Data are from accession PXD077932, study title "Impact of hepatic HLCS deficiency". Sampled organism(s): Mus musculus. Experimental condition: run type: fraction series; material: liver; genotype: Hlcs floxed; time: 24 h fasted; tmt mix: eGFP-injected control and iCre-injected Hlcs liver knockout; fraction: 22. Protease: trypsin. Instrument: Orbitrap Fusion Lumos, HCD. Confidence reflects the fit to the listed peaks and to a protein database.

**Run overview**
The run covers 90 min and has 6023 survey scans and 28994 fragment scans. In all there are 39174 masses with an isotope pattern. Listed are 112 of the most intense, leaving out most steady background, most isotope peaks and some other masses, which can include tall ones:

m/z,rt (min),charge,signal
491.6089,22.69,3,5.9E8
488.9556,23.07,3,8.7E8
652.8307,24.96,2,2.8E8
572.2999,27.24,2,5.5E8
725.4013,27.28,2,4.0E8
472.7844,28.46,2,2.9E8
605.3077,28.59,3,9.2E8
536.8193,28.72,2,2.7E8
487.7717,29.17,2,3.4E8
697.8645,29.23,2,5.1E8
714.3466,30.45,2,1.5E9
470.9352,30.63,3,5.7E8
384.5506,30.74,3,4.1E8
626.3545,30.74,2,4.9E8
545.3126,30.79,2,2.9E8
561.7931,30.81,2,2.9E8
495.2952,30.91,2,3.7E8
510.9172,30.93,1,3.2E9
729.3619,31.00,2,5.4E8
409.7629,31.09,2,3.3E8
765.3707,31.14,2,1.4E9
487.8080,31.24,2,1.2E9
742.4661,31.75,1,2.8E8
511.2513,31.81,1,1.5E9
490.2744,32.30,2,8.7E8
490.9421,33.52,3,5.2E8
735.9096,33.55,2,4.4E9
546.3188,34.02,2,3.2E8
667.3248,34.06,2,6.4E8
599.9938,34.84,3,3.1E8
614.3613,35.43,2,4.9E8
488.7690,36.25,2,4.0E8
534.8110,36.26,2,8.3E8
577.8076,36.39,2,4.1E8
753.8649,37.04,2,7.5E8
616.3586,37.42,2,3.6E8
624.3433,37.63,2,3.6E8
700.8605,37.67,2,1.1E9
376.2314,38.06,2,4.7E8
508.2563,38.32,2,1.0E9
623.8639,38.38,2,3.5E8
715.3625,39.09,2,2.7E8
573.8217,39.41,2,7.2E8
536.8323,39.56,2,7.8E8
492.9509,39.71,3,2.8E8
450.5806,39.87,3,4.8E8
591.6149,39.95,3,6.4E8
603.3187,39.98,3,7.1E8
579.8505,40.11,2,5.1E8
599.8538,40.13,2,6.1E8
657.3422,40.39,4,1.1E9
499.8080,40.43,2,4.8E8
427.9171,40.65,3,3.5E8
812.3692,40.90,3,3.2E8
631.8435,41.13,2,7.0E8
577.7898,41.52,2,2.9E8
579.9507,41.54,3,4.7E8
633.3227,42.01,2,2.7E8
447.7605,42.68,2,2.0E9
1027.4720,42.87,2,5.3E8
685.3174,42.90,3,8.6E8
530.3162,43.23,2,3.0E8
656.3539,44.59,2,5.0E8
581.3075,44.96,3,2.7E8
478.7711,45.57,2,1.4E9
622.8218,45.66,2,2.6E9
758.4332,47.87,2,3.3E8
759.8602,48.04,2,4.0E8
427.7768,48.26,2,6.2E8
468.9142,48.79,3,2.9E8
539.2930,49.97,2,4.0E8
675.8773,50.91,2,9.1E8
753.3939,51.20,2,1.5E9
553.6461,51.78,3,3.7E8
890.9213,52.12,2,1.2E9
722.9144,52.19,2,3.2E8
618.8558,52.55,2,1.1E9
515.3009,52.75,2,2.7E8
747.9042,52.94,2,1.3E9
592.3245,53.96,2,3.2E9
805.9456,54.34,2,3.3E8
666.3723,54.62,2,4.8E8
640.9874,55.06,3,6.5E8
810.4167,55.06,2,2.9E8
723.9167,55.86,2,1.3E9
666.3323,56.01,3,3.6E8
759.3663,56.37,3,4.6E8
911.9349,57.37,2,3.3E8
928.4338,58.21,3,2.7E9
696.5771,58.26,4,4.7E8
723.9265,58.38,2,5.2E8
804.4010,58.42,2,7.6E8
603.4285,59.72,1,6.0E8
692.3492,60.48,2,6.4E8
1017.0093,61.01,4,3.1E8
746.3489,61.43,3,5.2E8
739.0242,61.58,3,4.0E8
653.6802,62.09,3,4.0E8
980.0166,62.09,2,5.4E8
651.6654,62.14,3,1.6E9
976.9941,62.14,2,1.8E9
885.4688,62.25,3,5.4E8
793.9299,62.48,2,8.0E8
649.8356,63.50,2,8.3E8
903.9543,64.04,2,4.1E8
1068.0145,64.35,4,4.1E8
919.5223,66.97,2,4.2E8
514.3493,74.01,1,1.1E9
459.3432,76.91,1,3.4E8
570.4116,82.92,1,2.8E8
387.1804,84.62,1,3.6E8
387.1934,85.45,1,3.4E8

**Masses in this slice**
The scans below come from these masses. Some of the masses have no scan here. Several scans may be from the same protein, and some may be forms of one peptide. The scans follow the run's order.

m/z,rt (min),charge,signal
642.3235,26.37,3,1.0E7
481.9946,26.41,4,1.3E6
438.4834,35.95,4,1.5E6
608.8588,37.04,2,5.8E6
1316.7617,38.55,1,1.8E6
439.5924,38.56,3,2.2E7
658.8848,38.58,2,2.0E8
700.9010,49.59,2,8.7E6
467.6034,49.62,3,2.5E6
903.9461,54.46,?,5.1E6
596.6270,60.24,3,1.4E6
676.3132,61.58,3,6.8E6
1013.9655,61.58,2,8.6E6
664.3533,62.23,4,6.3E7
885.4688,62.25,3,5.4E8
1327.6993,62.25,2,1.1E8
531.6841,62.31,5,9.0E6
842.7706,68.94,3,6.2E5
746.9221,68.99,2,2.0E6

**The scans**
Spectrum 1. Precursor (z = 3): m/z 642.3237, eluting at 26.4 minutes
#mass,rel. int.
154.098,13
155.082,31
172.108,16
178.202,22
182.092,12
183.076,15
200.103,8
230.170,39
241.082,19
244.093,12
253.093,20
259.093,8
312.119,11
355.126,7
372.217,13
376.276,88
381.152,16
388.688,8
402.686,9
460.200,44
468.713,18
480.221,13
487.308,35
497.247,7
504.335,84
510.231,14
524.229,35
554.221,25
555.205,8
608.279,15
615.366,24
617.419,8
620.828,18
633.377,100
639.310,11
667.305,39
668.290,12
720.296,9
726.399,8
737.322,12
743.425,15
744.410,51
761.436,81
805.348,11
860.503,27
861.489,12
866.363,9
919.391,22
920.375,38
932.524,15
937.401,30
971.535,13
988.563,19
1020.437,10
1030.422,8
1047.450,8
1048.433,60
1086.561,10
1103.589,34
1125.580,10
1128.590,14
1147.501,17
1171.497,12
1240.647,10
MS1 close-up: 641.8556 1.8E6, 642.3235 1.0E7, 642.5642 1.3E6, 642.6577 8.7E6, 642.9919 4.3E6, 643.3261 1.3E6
Best hit: QAEENLHDQVQEQK[TMT6plex]
Probability correct: 0.99
Source protein: Early endosome antigen 1 (Eea1, Q8BL66)
Matched peaks: 172.11 = a2, 182.09 = b2-H2O, 183.08 = b2-NH3, 200.10 = b2, 230.17 = whole tag, 241.08 = internal EE-H2O, 244.09 = internal EN, 253.09 = internal HD, 259.09 = internal EE, 312.12 = b3-NH3, 372.22 = y4-H2O 2+, 376.28 = y1, 381.15 = internal HDQ, 402.69 = b7-H2O 2+, 460.20 = b8-H2O 2+, 480.22 = internal NLHD, 487.31 = y2-NH3, 504.34 = y2, 524.23 = b9-H2O 2+, 554.22 = b5-H2O, 555.21 = b5-NH3, 615.37 = y3-H2O, 620.83 = y8 2+, 633.38 = y3, 667.31 = b6-H2O, 668.29 = b6-NH3, 743.43 = y4-H2O, 744.41 = y4-NH3, 761.44 = y4, 805.35 = b7-NH3, 860.50 = y5, 919.39 = b8-H2O, 920.38 = b8-NH3, 937.40 = b8, 971.54 = y6-NH3, 988.56 = y6, 1047.45 = b9-H2O, 1048.43 = b9-NH3, 1086.56 = y7-NH3, 1103.59 = y7, 1147.50 = b10-NH3, 1240.65 = y8

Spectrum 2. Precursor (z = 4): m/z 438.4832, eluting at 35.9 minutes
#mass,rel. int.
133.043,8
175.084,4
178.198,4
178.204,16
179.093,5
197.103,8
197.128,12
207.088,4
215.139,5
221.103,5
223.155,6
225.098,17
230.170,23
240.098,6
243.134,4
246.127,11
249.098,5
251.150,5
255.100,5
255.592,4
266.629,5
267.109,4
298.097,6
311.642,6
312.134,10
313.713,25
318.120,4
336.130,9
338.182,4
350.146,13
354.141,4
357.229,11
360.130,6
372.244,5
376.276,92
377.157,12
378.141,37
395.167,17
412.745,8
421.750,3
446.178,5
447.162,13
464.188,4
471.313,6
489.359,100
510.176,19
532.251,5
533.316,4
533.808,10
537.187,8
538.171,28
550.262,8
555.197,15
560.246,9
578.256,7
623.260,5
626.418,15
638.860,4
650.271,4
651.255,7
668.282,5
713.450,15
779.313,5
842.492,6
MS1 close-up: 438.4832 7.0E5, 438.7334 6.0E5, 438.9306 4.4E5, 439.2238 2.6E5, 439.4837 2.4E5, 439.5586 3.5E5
Best hit: QEHC[Carbamidomethyl]IQLESHLK[TMT6plex]
Probability correct: 0.99
Source protein: Early endosome antigen 1 (Eea1, Q8BL66)
Matched peaks: 133.04 = immonium C(cam), 197.10 = internal SH-CO, 207.09 = internal SH-H2O, 215.14 = internal LE-CO, 223.16 = internal HL-CO, 225.10 = internal SH, 230.17 = whole tag, 240.10 = b2-H2O, 243.13 = internal LE, 249.10 = internal EH-H2O, 251.15 = internal HL, 267.11 = internal EH, 298.10 = internal HC[Carbamidomethyl], 313.71 = y3 2+, 336.13 = internal ESH-H2O, 338.18 = internal SHL, 354.14 = internal ESH, 357.23 = y4 2+, 376.28 = y1, 377.16 = b3-H2O, 378.14 = b3-NH3, 395.17 = b3, 412.75 = y5-H2O 2+, 421.75 = y5 2+, 489.36 = y2, 533.32 = y7-H2O 2+, 533.81 = y7-NH3 2+, 537.19 = b4-H2O, 538.17 = b4-NH3, 555.20 = b4, 626.42 = y3, 650.27 = b5-H2O, 651.26 = b5-NH3, 668.28 = b5, 713.45 = y4, 779.31 = b6-NH3, 842.49 = y5

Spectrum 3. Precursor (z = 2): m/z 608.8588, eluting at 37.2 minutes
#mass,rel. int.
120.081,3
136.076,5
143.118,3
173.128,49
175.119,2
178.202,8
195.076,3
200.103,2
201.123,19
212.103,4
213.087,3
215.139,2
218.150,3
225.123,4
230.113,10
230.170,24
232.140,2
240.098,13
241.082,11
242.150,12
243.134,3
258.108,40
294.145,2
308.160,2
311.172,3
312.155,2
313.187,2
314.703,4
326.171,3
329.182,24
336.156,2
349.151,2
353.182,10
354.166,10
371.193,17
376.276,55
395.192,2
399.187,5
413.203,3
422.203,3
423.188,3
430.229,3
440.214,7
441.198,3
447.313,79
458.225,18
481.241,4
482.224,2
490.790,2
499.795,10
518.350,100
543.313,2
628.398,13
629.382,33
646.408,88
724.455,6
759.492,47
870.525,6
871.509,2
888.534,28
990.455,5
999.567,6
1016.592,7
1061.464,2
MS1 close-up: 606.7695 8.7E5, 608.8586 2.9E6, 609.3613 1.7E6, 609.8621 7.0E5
Best hit: SIQELQAAK[TMT6plex]
Probability correct: 0.99
Source protein: Early endosome antigen 1 (Eea1, Q8BL66)
Matched peaks: 173.13 = a2, 200.10 = internal QA, 201.12 = b2, 215.14 = internal EL-CO, 225.12 = internal EL-H2O, 230.11 = internal QE-CO, 230.17 = whole tag, 240.10 = internal QE-H2O, 242.15 = internal IQ, 243.13 = internal EL, 258.11 = internal QE, 311.17 = b3-H2O, 312.16 = b3-NH3, 313.19 = internal LQA, 329.18 = b3, 353.18 = internal IQE-H2O, 371.19 = internal IQE, 376.28 = y1, 430.23 = a4, 440.21 = b4-H2O, 441.20 = b4-NH3, 447.31 = y2, 458.23 = b4, 499.80 = y7-H2O 2+, 518.35 = y3, 628.40 = y4-H2O, 629.38 = y4-NH3, 646.41 = y4, 759.49 = y5, 870.53 = y6-H2O, 871.51 = y6-NH3, 888.53 = y6, 999.57 = y7-NH3, 1016.59 = y7

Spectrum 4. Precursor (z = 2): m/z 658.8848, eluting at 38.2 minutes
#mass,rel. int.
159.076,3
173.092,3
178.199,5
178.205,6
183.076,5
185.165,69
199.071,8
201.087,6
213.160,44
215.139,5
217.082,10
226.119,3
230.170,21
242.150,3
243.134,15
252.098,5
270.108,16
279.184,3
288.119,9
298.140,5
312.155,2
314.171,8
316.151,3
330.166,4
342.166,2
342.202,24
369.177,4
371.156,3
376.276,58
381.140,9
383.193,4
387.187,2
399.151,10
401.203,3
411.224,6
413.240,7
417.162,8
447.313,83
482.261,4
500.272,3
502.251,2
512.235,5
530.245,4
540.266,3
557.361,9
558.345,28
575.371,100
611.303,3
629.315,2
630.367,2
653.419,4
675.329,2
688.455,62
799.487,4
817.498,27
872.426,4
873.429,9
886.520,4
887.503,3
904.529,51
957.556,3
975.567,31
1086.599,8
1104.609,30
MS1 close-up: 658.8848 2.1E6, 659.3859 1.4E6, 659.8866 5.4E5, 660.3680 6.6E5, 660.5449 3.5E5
Best hit: VIEASEIQAK[TMT6plex]
Probability correct: 0.99
Source protein: Selenium-binding protein 2 (Selenbp2, Q63836) (or a close relative)
Matched peaks: 159.08 = internal AS, 173.09 = internal EA-CO, 183.08 = internal EA-H2O, 185.17 = a2, 199.07 = internal SE-H2O, 201.09 = internal EA, 213.16 = b2, 215.14 = internal IE-CO, 217.08 = internal SE, 230.17 = whole tag, 242.15 = internal IQ, 243.13 = internal IE, 270.11 = internal EAS-H2O, 288.12 = internal EAS, 312.16 = internal SEI-H2O, 314.17 = internal IEA, 330.17 = internal SEI, 342.20 = b3, 376.28 = y1, 401.20 = internal IEAS, 413.24 = b4, 417.16 = internal EASE, 447.31 = y2, 482.26 = b5-H2O, 500.27 = b5, 557.36 = y3-H2O, 558.35 = y3-NH3, 575.37 = y3, 611.30 = b6-H2O, 629.32 = b6, 688.46 = y4, 799.49 = y5-H2O, 817.50 = y5, 886.52 = y6-H2O, 887.50 = y6-NH3, 904.53 = y6, 957.56 = y7-H2O, 975.57 = y7, 1086.60 = y8-H2O, 1104.61 = y8

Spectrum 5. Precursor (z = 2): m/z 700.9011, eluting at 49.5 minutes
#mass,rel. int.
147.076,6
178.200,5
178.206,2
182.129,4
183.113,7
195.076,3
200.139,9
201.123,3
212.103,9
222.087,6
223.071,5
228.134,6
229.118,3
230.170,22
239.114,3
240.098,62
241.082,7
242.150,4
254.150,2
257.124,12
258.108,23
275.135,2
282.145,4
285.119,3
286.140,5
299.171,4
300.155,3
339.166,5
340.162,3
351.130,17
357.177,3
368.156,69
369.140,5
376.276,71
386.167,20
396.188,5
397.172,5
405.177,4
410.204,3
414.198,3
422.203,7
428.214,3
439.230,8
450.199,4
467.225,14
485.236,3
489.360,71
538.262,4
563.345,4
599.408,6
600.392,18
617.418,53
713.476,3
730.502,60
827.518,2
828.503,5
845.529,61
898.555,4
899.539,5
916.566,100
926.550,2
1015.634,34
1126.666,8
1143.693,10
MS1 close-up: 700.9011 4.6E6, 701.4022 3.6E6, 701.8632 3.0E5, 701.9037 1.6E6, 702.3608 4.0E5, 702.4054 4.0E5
Best hit: EQQVADLQLK[TMT6plex]
Probability correct: 0.99
Source protein: Early endosome antigen 1 (Eea1, Q8BL66)
Matched peaks: 200.14 = internal QV-CO, 201.12 = internal DL-CO, 228.13 = internal QV, 229.12 = internal DL, 230.17 = whole tag, 240.10 = b2-H2O, 241.08 = b2-NH3, 242.15 = internal LQ, 257.12 = internal QQ, 258.11 = b2, 286.14 = internal VAD, 299.17 = internal QVA, 300.16 = internal ADL, 357.18 = internal DLQ, 368.16 = b3-H2O, 369.14 = b3-NH3, 376.28 = y1, 386.17 = b3, 414.20 = internal QVAD, 428.21 = internal ADLQ, 467.23 = b4-H2O, 485.24 = b4, 489.36 = y2, 538.26 = b5-H2O, 563.35 = y8-H2O 2+, 599.41 = y3-H2O, 600.39 = y3-NH3, 617.42 = y3, 713.48 = y4-NH3, 730.50 = y4, 827.52 = y5-H2O, 828.50 = y5-NH3, 845.53 = y5, 898.56 = y6-H2O, 899.54 = y6-NH3, 916.57 = y6, 1015.63 = y7, 1126.67 = y8-NH3, 1143.69 = y8

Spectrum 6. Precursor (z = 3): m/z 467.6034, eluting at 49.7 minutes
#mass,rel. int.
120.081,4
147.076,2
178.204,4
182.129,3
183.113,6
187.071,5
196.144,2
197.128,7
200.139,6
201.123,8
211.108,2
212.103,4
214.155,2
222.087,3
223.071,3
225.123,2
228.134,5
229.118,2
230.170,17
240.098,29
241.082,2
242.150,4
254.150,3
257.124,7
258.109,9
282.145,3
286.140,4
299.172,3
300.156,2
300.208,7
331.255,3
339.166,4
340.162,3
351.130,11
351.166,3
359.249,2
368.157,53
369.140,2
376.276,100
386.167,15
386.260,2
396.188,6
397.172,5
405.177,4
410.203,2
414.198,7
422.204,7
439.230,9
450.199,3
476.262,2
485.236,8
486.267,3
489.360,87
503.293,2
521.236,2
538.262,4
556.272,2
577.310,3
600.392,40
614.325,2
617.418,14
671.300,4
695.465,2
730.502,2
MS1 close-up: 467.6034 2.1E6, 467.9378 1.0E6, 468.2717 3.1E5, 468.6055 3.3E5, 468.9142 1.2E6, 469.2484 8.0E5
Same neutral mass as scan 5, at another charge and at about the same time. The peaks in common include that scan's b2, b3, b4, y1, y2, y3 and y4.
Best hit: EQQVADLQLK[TMT6plex]
Probability correct: 0.99
Source protein: Early endosome antigen 1 (Eea1, Q8BL66)
Matched peaks: 187.07 = internal AD, 200.14 = internal QV-CO, 201.12 = internal DL-CO, 214.16 = internal LQ-CO, 228.13 = internal QV, 229.12 = internal DL, 230.17 = whole tag, 240.10 = b2-H2O, 241.08 = b2-NH3, 242.15 = internal LQ, 257.12 = internal QQ, 258.11 = b2, 286.14 = internal VAD, 299.17 = internal QVA, 300.16 = internal ADL, 359.25 = y1-NH3, 368.16 = b3-H2O, 369.14 = b3-NH3, 376.28 = y1, 386.17 = b3, 414.20 = internal QVAD, 485.24 = b4, 489.36 = y2, 538.26 = b5-H2O, 556.27 = b5, 600.39 = y3-NH3, 617.42 = y3, 671.30 = b6, 730.50 = y4

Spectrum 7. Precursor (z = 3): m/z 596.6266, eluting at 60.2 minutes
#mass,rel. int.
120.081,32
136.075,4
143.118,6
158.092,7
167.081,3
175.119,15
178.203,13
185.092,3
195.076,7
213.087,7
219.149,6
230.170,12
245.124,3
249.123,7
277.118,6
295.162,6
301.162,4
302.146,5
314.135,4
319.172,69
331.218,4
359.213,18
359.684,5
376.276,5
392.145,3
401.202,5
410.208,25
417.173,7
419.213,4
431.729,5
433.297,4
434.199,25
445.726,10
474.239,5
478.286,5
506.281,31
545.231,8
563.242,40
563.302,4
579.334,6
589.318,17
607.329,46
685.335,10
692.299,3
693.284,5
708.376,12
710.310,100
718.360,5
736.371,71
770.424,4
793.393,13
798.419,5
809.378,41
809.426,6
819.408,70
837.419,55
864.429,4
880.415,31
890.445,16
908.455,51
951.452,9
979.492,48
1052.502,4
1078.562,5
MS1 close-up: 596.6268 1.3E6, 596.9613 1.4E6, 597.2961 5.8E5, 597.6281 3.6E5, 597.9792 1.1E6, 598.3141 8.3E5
Best hit: [TMT6plex]-EFTETAAVFEDGSR
Probability correct: 0.99
Source protein: Flavin-containing monooxygenase 5 (Fmo5, P97872)
Matched peaks: 120.08 = immonium F, 158.09 = y1-NH3, 175.12 = y1, 230.17 = whole tag, 245.12 = y2-NH3, 249.12 = internal FT, 277.12 = internal FE, 301.16 = y3-H2O, 302.15 = y3-NH3, 319.17 = y3, 331.22 = a1, 359.21 = b1, 392.15 = internal FED, 417.17 = y4-NH3, 434.20 = y4, 478.29 = a2, 506.28 = b2, 545.23 = y5-H2O, 563.24 = y5, 579.33 = a3, 589.32 = b3-H2O, 607.33 = b3, 692.30 = y6-H2O, 693.28 = y6-NH3, 708.38 = a4, 710.31 = y6, 718.36 = b4-H2O, 736.37 = b4, 809.38 = y7, 809.43 = a5, 819.41 = b5-H2O, 837.42 = b5, 880.42 = y8, 890.45 = b6-H2O, 908.46 = b6, 951.45 = y9, 979.49 = b7, 1052.50 = y10, 1078.56 = b8

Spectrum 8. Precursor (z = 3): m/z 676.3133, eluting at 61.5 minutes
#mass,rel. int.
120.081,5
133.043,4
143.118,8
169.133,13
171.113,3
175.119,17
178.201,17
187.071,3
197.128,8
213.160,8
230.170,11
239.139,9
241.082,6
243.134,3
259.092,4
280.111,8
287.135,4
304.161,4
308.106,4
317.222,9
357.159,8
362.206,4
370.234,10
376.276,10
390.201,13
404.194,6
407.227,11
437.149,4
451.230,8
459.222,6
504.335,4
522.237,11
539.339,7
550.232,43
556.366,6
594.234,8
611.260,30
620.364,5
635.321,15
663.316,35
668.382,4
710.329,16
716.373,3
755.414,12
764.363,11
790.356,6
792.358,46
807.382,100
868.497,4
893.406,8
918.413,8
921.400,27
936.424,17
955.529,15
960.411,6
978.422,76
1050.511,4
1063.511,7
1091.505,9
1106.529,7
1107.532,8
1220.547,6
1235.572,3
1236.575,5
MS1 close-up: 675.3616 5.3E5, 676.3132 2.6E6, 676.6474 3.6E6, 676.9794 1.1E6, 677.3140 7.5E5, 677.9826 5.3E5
Best hit: [TMT6plex]-C[Carbamidomethyl]C[Carbamidomethyl]LEEGLEPVC[Carbamidomethyl]FER
Probability correct: 0.99
Source protein: Flavin-containing monooxygenase 5 (Fmo5, P97872)
Matched peaks: 120.08 = immonium F, 133.04 = immonium C(cam), 143.12 = internal GL-CO, 169.13 = internal PV-CO, 171.11 = internal GL, 175.12 = y1, 187.07 = internal EG, 197.13 = internal PV, 230.17 = whole tag, 241.08 = internal EE-H2O, 243.13 = internal LE, 259.09 = internal EE, 280.11 = internal C[Carbamidomethyl]F-CO, 287.14 = y2-NH3, 304.16 = y2, 308.11 = internal C[Carbamidomethyl]F, 357.16 = internal PVC[Carbamidomethyl], 362.21 = a1, 390.20 = b1, 404.19 = y6 2+, 437.15 = internal C[Carbamidomethyl]FE, 451.23 = y3, 522.24 = a2, 550.23 = b2, 594.23 = y4-NH3, 611.26 = y4, 635.32 = a3, 663.32 = b3, 710.33 = y5, 764.36 = a4, 790.36 = y6-NH3, 792.36 = b4, 807.38 = y6, 893.41 = a5, 918.41 = y7-H2O, 921.40 = b5, 936.42 = y7, 960.41 = b6-H2O, 978.42 = b6, 1063.51 = a7, 1091.51 = b7, 1106.53 = y9, 1107.53 = y9 isotope, 1220.55 = b8, 1235.57 = y10

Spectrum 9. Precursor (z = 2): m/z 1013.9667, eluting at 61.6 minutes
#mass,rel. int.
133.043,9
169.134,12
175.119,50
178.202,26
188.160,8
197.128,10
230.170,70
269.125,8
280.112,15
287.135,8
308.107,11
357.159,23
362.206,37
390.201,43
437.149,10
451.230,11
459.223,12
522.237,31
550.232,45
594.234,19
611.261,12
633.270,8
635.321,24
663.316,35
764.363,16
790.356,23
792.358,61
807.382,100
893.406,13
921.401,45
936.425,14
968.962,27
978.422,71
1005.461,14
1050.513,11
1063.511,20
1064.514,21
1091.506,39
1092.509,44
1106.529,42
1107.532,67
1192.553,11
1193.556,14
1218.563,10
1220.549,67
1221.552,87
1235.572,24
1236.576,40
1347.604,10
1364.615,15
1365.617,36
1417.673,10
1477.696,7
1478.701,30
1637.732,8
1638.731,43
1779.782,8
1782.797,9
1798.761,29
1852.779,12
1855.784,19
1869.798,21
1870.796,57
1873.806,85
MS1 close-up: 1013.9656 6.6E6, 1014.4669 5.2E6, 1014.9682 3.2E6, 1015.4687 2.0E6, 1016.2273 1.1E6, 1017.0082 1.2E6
The same neutral mass as scan 8, at another charge and at about the same time. The peaks in common include scan 8's b8, y1, y3, y4, y6, y7, y9 and y10.
Best hit: [TMT6plex]-C[Carbamidomethyl]C[Carbamidomethyl]LEEGLEPVC[Carbamidomethyl]FER
Probability correct: 0.99
Source protein: Flavin-containing monooxygenase 5 (Fmo5, P97872)
Matched peaks: 133.04 = immonium C(cam), 169.13 = internal PV-CO, 175.12 = y1, 197.13 = internal PV, 230.17 = whole tag, 280.11 = internal C[Carbamidomethyl]F-CO, 287.14 = y2-NH3, 308.11 = internal C[Carbamidomethyl]F, 357.16 = internal PVC[Carbamidomethyl], 362.21 = a1, 390.20 = b1, 437.15 = internal C[Carbamidomethyl]FE, 451.23 = y3, 522.24 = a2, 550.23 = b2, 594.23 = y4-NH3, 611.26 = y4, 633.27 = internal PVC[Carbamidomethyl]FE, 635.32 = a3, 663.32 = b3, 764.36 = a4, 790.36 = y6-NH3, 792.36 = b4, 807.38 = y6, 893.41 = a5, 921.40 = b5, 936.43 = y7, 978.42 = b6, 1005.46 = precursor-NH3 2+, 1063.51 = a7, 1064.51 = a7 isotope, 1091.51 = b7, 1092.51 = b7 isotope, 1106.53 = y9, 1192.55 = a8, 1193.56 = a8 isotope, 1220.55 = b8, 1221.55 = b8 isotope, 1235.57 = y10, 1364.62 = y11, 1477.70 = y12, 1637.73 = y13

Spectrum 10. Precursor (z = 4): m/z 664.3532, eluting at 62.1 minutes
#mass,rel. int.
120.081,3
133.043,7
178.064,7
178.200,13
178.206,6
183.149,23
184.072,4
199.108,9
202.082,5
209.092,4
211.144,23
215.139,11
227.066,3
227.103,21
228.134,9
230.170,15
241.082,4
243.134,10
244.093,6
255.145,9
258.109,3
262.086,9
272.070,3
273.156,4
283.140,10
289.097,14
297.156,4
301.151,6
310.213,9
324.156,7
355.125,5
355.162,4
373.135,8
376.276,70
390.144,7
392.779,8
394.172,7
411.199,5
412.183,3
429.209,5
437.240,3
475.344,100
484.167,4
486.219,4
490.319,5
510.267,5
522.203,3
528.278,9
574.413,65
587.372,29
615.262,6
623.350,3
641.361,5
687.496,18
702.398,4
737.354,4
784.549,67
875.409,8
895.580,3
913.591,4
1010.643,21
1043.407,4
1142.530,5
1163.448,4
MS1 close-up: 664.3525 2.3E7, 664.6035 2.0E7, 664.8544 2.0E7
Best hit: GGSVQVLEDQELTC[Carbamidomethyl]QPEPLVVK[TMT6plex]
Probability correct: 0.99
Source protein: Selenium-binding protein 2 (Selenbp2, Q63836) (or a close relative)
Matched peaks: 133.04 = immonium C(cam), 183.15 = internal PL-CO, 184.07 = b3-H2O, 199.11 = internal PE-CO, 202.08 = b3, 209.09 = internal PE-H2O, 211.14 = internal PL, 215.14 = internal LT, 227.10 = internal PE, 228.13 = internal VQ, 230.17 = whole tag, 243.13 = internal LE, 244.09 = internal DQ, 258.11 = internal QE, 262.09 = internal TC[Carbamidomethyl], 273.16 = a4, 283.14 = b4-H2O, 289.10 = internal C[Carbamidomethyl]Q, 301.15 = b4, 310.21 = internal PLV, 324.16 = internal PEP, 355.13 = internal EDQ-H2O, 355.16 = internal QPE, 373.14 = internal EDQ, 376.28 = y1, 390.14 = internal TC[Carbamidomethyl]Q, 392.78 = y5 2+, 411.20 = b5-H2O, 412.18 = b5-NH3, 429.21 = b5, 437.24 = internal PEPL, 475.34 = y2, 486.22 = internal LEDQ, 510.27 = b6-H2O, 528.28 = b6, 574.41 = y3, 623.35 = b7-H2O, 641.36 = b7, 687.50 = y4, 784.55 = y5, 895.58 = y6-H2O, 913.59 = y6, 1010.64 = y7, 1142.53 = b11

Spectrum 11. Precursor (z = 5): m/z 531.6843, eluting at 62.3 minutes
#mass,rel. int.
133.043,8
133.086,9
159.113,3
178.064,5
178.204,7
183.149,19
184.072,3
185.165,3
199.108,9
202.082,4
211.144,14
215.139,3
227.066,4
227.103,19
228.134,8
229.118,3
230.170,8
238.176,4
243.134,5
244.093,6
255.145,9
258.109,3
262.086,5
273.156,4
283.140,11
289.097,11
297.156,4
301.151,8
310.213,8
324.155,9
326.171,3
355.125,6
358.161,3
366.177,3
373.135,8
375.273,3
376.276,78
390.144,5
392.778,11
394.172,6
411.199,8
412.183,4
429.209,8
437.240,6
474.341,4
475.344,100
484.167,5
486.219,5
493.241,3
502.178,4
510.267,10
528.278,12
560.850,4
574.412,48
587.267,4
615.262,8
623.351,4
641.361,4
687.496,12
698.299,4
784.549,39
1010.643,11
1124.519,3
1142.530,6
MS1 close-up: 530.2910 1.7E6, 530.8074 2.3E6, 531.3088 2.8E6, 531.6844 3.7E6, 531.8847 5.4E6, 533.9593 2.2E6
Same neutral mass as scan 10, at another charge and at about the same time. Recurring here: that scan's b11, y1, y2, y3, y4, y5, y5 2+ and y7.
Best hit: GGSVQVLEDQELTC[Carbamidomethyl]QPEPLVVK[TMT6plex]
Probability correct: 0.99
Source protein: Selenium-binding protein 2 (Selenbp2, Q63836) (or a close relative)
Matched peaks: 133.04 = immonium C(cam), 183.15 = internal PL-CO, 184.07 = b3-H2O, 199.11 = internal PE-CO, 202.08 = b3, 211.14 = internal PL, 215.14 = internal LT, 227.10 = internal PE, 228.13 = internal VQ, 230.17 = whole tag, 238.18 = y2 2+, 243.13 = internal LE, 244.09 = internal DQ, 258.11 = internal QE, 262.09 = internal TC[Carbamidomethyl], 273.16 = a4, 283.14 = b4-H2O, 289.10 = internal C[Carbamidomethyl]Q, 301.15 = b4, 310.21 = internal PLV, 324.16 = internal PEP, 355.13 = internal EDQ-H2O, 358.16 = internal LED, 373.14 = internal EDQ, 376.28 = y1, 390.14 = internal TC[Carbamidomethyl]Q, 392.78 = y5 2+, 411.20 = b5-H2O, 412.18 = b5-NH3, 429.21 = b5, 437.24 = internal PEPL, 475.34 = y2, 486.22 = internal LEDQ, 502.18 = internal EDQE, 510.27 = b6-H2O, 528.28 = b6, 560.85 = y8-H2O 2+, 574.41 = y3, 623.35 = b7-H2O, 641.36 = b7, 687.50 = y4, 784.55 = y5, 1010.64 = y7, 1124.52 = b11-H2O, 1142.53 = b11

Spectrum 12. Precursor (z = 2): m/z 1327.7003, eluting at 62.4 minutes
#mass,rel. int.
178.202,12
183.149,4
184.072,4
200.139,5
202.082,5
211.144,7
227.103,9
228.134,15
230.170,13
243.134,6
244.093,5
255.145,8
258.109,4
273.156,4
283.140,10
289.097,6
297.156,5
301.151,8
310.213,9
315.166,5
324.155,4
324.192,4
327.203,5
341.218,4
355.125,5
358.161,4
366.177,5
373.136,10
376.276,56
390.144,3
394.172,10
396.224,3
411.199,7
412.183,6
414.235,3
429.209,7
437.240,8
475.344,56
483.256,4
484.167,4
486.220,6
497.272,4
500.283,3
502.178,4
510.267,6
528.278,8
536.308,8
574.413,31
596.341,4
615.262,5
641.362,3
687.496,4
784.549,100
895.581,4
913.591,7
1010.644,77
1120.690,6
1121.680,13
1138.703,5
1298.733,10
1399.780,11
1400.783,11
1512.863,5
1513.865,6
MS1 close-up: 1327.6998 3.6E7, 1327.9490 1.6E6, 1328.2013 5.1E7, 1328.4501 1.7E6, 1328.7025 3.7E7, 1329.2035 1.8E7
The same neutral mass as scan 11, at another charge and at about the same time. The peaks in common include scan 11's b6, b7, y1, y2, y3, y4, y5 and y7.
Best hit: GGSVQVLEDQELTC[Carbamidomethyl]QPEPLVVK[TMT6plex]
Probability correct: 0.99
Source protein: Selenium-binding protein 2 (Selenbp2, Q63836) (or a close relative)
Matched peaks: 183.15 = internal PL-CO, 184.07 = b3-H2O, 200.14 = internal VQ-CO, 202.08 = b3, 211.14 = internal PL, 227.10 = internal PE, 228.13 = internal VQ, 230.17 = whole tag, 243.13 = internal LE, 244.09 = internal DQ, 258.11 = internal QE, 273.16 = a4, 283.14 = b4-H2O, 289.10 = internal C[Carbamidomethyl]Q, 297.16 = internal SVQ-H2O, 301.15 = b4, 310.21 = internal PLV, 315.17 = internal SVQ, 324.16 = internal PEP, 327.20 = internal VQV, 341.22 = internal QVL, 355.13 = internal EDQ-H2O, 358.16 = internal LED, 373.14 = internal EDQ, 376.28 = y1, 390.14 = internal TC[Carbamidomethyl]Q, 411.20 = b5-H2O, 412.18 = b5-NH3, 414.24 = internal SVQV, 429.21 = b5, 437.24 = internal PEPL, 475.34 = y2, 486.22 = internal LEDQ, 500.28 = a6, 502.18 = internal EDQE, 510.27 = b6-H2O, 528.28 = b6, 536.31 = internal PEPLV, 574.41 = y3, 641.36 = b7, 687.50 = y4, 784.55 = y5, 895.58 = y6-H2O, 913.59 = y6, 1010.64 = y7, 1120.69 = y8-H2O, 1121.68 = y8-NH3, 1138.70 = y8, 1298.73 = y9, 1399.78 = y10, 1400.78 = y10 isotope, 1512.86 = y11, 1513.87 = y11 isotope

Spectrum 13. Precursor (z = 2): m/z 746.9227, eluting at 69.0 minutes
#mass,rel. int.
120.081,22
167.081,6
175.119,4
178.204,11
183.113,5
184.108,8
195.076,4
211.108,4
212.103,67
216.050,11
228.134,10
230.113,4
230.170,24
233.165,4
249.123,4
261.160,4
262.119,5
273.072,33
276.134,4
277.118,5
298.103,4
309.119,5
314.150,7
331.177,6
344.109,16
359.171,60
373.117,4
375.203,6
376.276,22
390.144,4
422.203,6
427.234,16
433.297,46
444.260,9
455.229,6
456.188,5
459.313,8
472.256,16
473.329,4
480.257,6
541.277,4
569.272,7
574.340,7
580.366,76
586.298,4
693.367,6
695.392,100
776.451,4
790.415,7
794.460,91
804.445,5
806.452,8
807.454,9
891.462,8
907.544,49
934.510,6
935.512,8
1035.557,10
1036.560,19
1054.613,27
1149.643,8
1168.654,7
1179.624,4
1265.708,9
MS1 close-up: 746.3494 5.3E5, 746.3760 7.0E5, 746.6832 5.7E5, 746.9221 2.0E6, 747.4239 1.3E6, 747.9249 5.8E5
Best hit: LNPNFLVDFGK[TMT6plex]
Probability correct: 0.99
Source protein: Selenium-binding protein 2 (Selenbp2, Q63836) (or a close relative)
Matched peaks: 120.08 = immonium F, 184.11 = internal NP-CO, 211.11 = b2-NH3, 212.10 = internal NP, 228.13 = b2, 230.17 = whole tag, 233.17 = internal FL-CO, 261.16 = internal FL, 262.12 = internal NF, 359.17 = internal PNF, 375.20 = internal NFL, 376.28 = y1, 422.20 = b4-NH3, 433.30 = y2, 472.26 = internal PNFL, 569.27 = b5-NH3, 580.37 = y3, 586.30 = b5, 695.39 = y4, 776.45 = y5-H2O, 794.46 = y5, 907.54 = y6, 1054.61 = y7, 1168.65 = y8, 1265.71 = y9

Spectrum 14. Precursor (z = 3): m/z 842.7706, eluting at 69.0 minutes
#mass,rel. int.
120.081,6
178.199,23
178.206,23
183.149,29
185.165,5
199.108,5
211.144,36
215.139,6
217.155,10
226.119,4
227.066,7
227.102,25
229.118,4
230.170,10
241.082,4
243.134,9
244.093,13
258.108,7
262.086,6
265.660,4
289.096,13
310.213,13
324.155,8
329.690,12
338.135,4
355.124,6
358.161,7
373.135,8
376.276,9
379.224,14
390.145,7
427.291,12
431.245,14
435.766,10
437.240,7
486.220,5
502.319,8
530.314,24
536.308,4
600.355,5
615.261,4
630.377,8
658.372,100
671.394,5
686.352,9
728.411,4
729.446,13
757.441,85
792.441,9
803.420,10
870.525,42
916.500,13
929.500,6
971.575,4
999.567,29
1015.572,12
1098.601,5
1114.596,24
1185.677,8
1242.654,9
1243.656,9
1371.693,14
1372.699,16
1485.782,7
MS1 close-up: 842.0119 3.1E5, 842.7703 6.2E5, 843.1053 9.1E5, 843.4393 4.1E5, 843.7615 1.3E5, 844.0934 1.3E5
Best hit: [TMT6plex]-GGSVQVLEDQELTC[Carbamidomethyl]QPEPLVV
Probability correct: 0.99
Source protein: Selenium-binding protein 2 (Selenbp2, Q63836) (or a close relative)
Matched peaks: 183.15 = internal PL-CO, 199.11 = internal PE-CO, 211.14 = internal PL, 215.14 = internal LT, 217.16 = y2, 226.12 = internal QP, 227.10 = internal PE, 230.17 = whole tag, 243.13 = internal LE, 244.09 = internal DQ, 258.11 = internal QE, 262.09 = internal TC[Carbamidomethyl], 289.10 = internal C[Carbamidomethyl]Q, 310.21 = internal PLV, 324.16 = internal PEP, 355.12 = internal EDQ-H2O, 358.16 = internal LED, 373.14 = internal EDQ, 390.15 = internal TC[Carbamidomethyl]Q, 427.29 = y4, 431.25 = b3, 437.24 = internal PEPL, 486.22 = internal LEDQ, 502.32 = a4, 530.31 = b4, 536.31 = internal PEPLV, 630.38 = a5, 658.37 = b5, 729.45 = a6, 757.44 = b6, 870.53 = b7, 971.58 = a8, 999.57 = b8, 1114.60 = b9, 1242.65 = b10, 1243.66 = b10 isotope, 1371.69 = b11, 1372.70 = b11 isotope

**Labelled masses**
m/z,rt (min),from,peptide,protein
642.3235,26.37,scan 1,QAEENLHDQVQEQK[TMT6plex],Eea1
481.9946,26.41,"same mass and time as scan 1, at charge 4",QAEENLHDQVQEQK[TMT6plex],Eea1
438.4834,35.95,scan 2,QEHC[Carbamidomethyl]IQLESHLK[TMT6plex],Eea1
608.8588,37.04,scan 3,SIQELQAAK[TMT6plex],Eea1
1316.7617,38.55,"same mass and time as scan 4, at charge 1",VIEASEIQAK[TMT6plex],Selenbp2 (or a close relative)
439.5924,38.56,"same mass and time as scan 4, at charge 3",VIEASEIQAK[TMT6plex],Selenbp2 (or a close relative)
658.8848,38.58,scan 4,VIEASEIQAK[TMT6plex],Selenbp2 (or a close relative)
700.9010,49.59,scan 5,EQQVADLQLK[TMT6plex],Eea1
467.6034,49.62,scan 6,EQQVADLQLK[TMT6plex],Eea1
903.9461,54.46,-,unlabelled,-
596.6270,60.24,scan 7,[TMT6plex]-EFTETAAVFEDGSR,Fmo5
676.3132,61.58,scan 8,[TMT6plex]-C[Carbamidomethyl]C[Carbamidomethyl]LEEGLEPVC[Carbamidomethyl]FER,Fmo5
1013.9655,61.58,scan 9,[TMT6plex]-C[Carbamidomethyl]C[Carbamidomethyl]LEEGLEPVC[Carbamidomethyl]FER,Fmo5
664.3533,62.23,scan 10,GGSVQVLEDQELTC[Carbamidomethyl]QPEPLVVK[TMT6plex],Selenbp2 (or a close relative)
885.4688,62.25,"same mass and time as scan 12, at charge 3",GGSVQVLEDQELTC[Carbamidomethyl]QPEPLVVK[TMT6plex],Selenbp2 (or a close relative)
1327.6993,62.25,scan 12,GGSVQVLEDQELTC[Carbamidomethyl]QPEPLVVK[TMT6plex],Selenbp2 (or a close relative)
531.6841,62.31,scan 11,GGSVQVLEDQELTC[Carbamidomethyl]QPEPLVVK[TMT6plex],Selenbp2 (or a close relative)
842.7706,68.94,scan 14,[TMT6plex]-GGSVQVLEDQELTC[Carbamidomethyl]QPEPLVV,Selenbp2 (or a close relative)
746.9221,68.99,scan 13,LNPNFLVDFGK[TMT6plex],Selenbp2 (or a close relative)

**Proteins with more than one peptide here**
- Scans 1, 2, 3, 5 and 6: 4 peptides of Early endosome antigen 1 (Eea1, Q8BL66). These scans cover residues 452-461, 593-606, 701-712 and 1076-1084 of its 1411 residues.
- Scans 4, 10, 11, 12, 13 and 14: 4 peptides of Selenium-binding protein 2 (Selenbp2, Q63836). These scans cover residues 121-130, 358-379 and 438-448 of its 472 residues. Each could also come from a close relative.
- Scans 7, 8 and 9: 2 peptides of Flavin-containing monooxygenase 5 (Fmo5, P97872). These scans cover residues 21-34 and 306-319 of its 533 residues.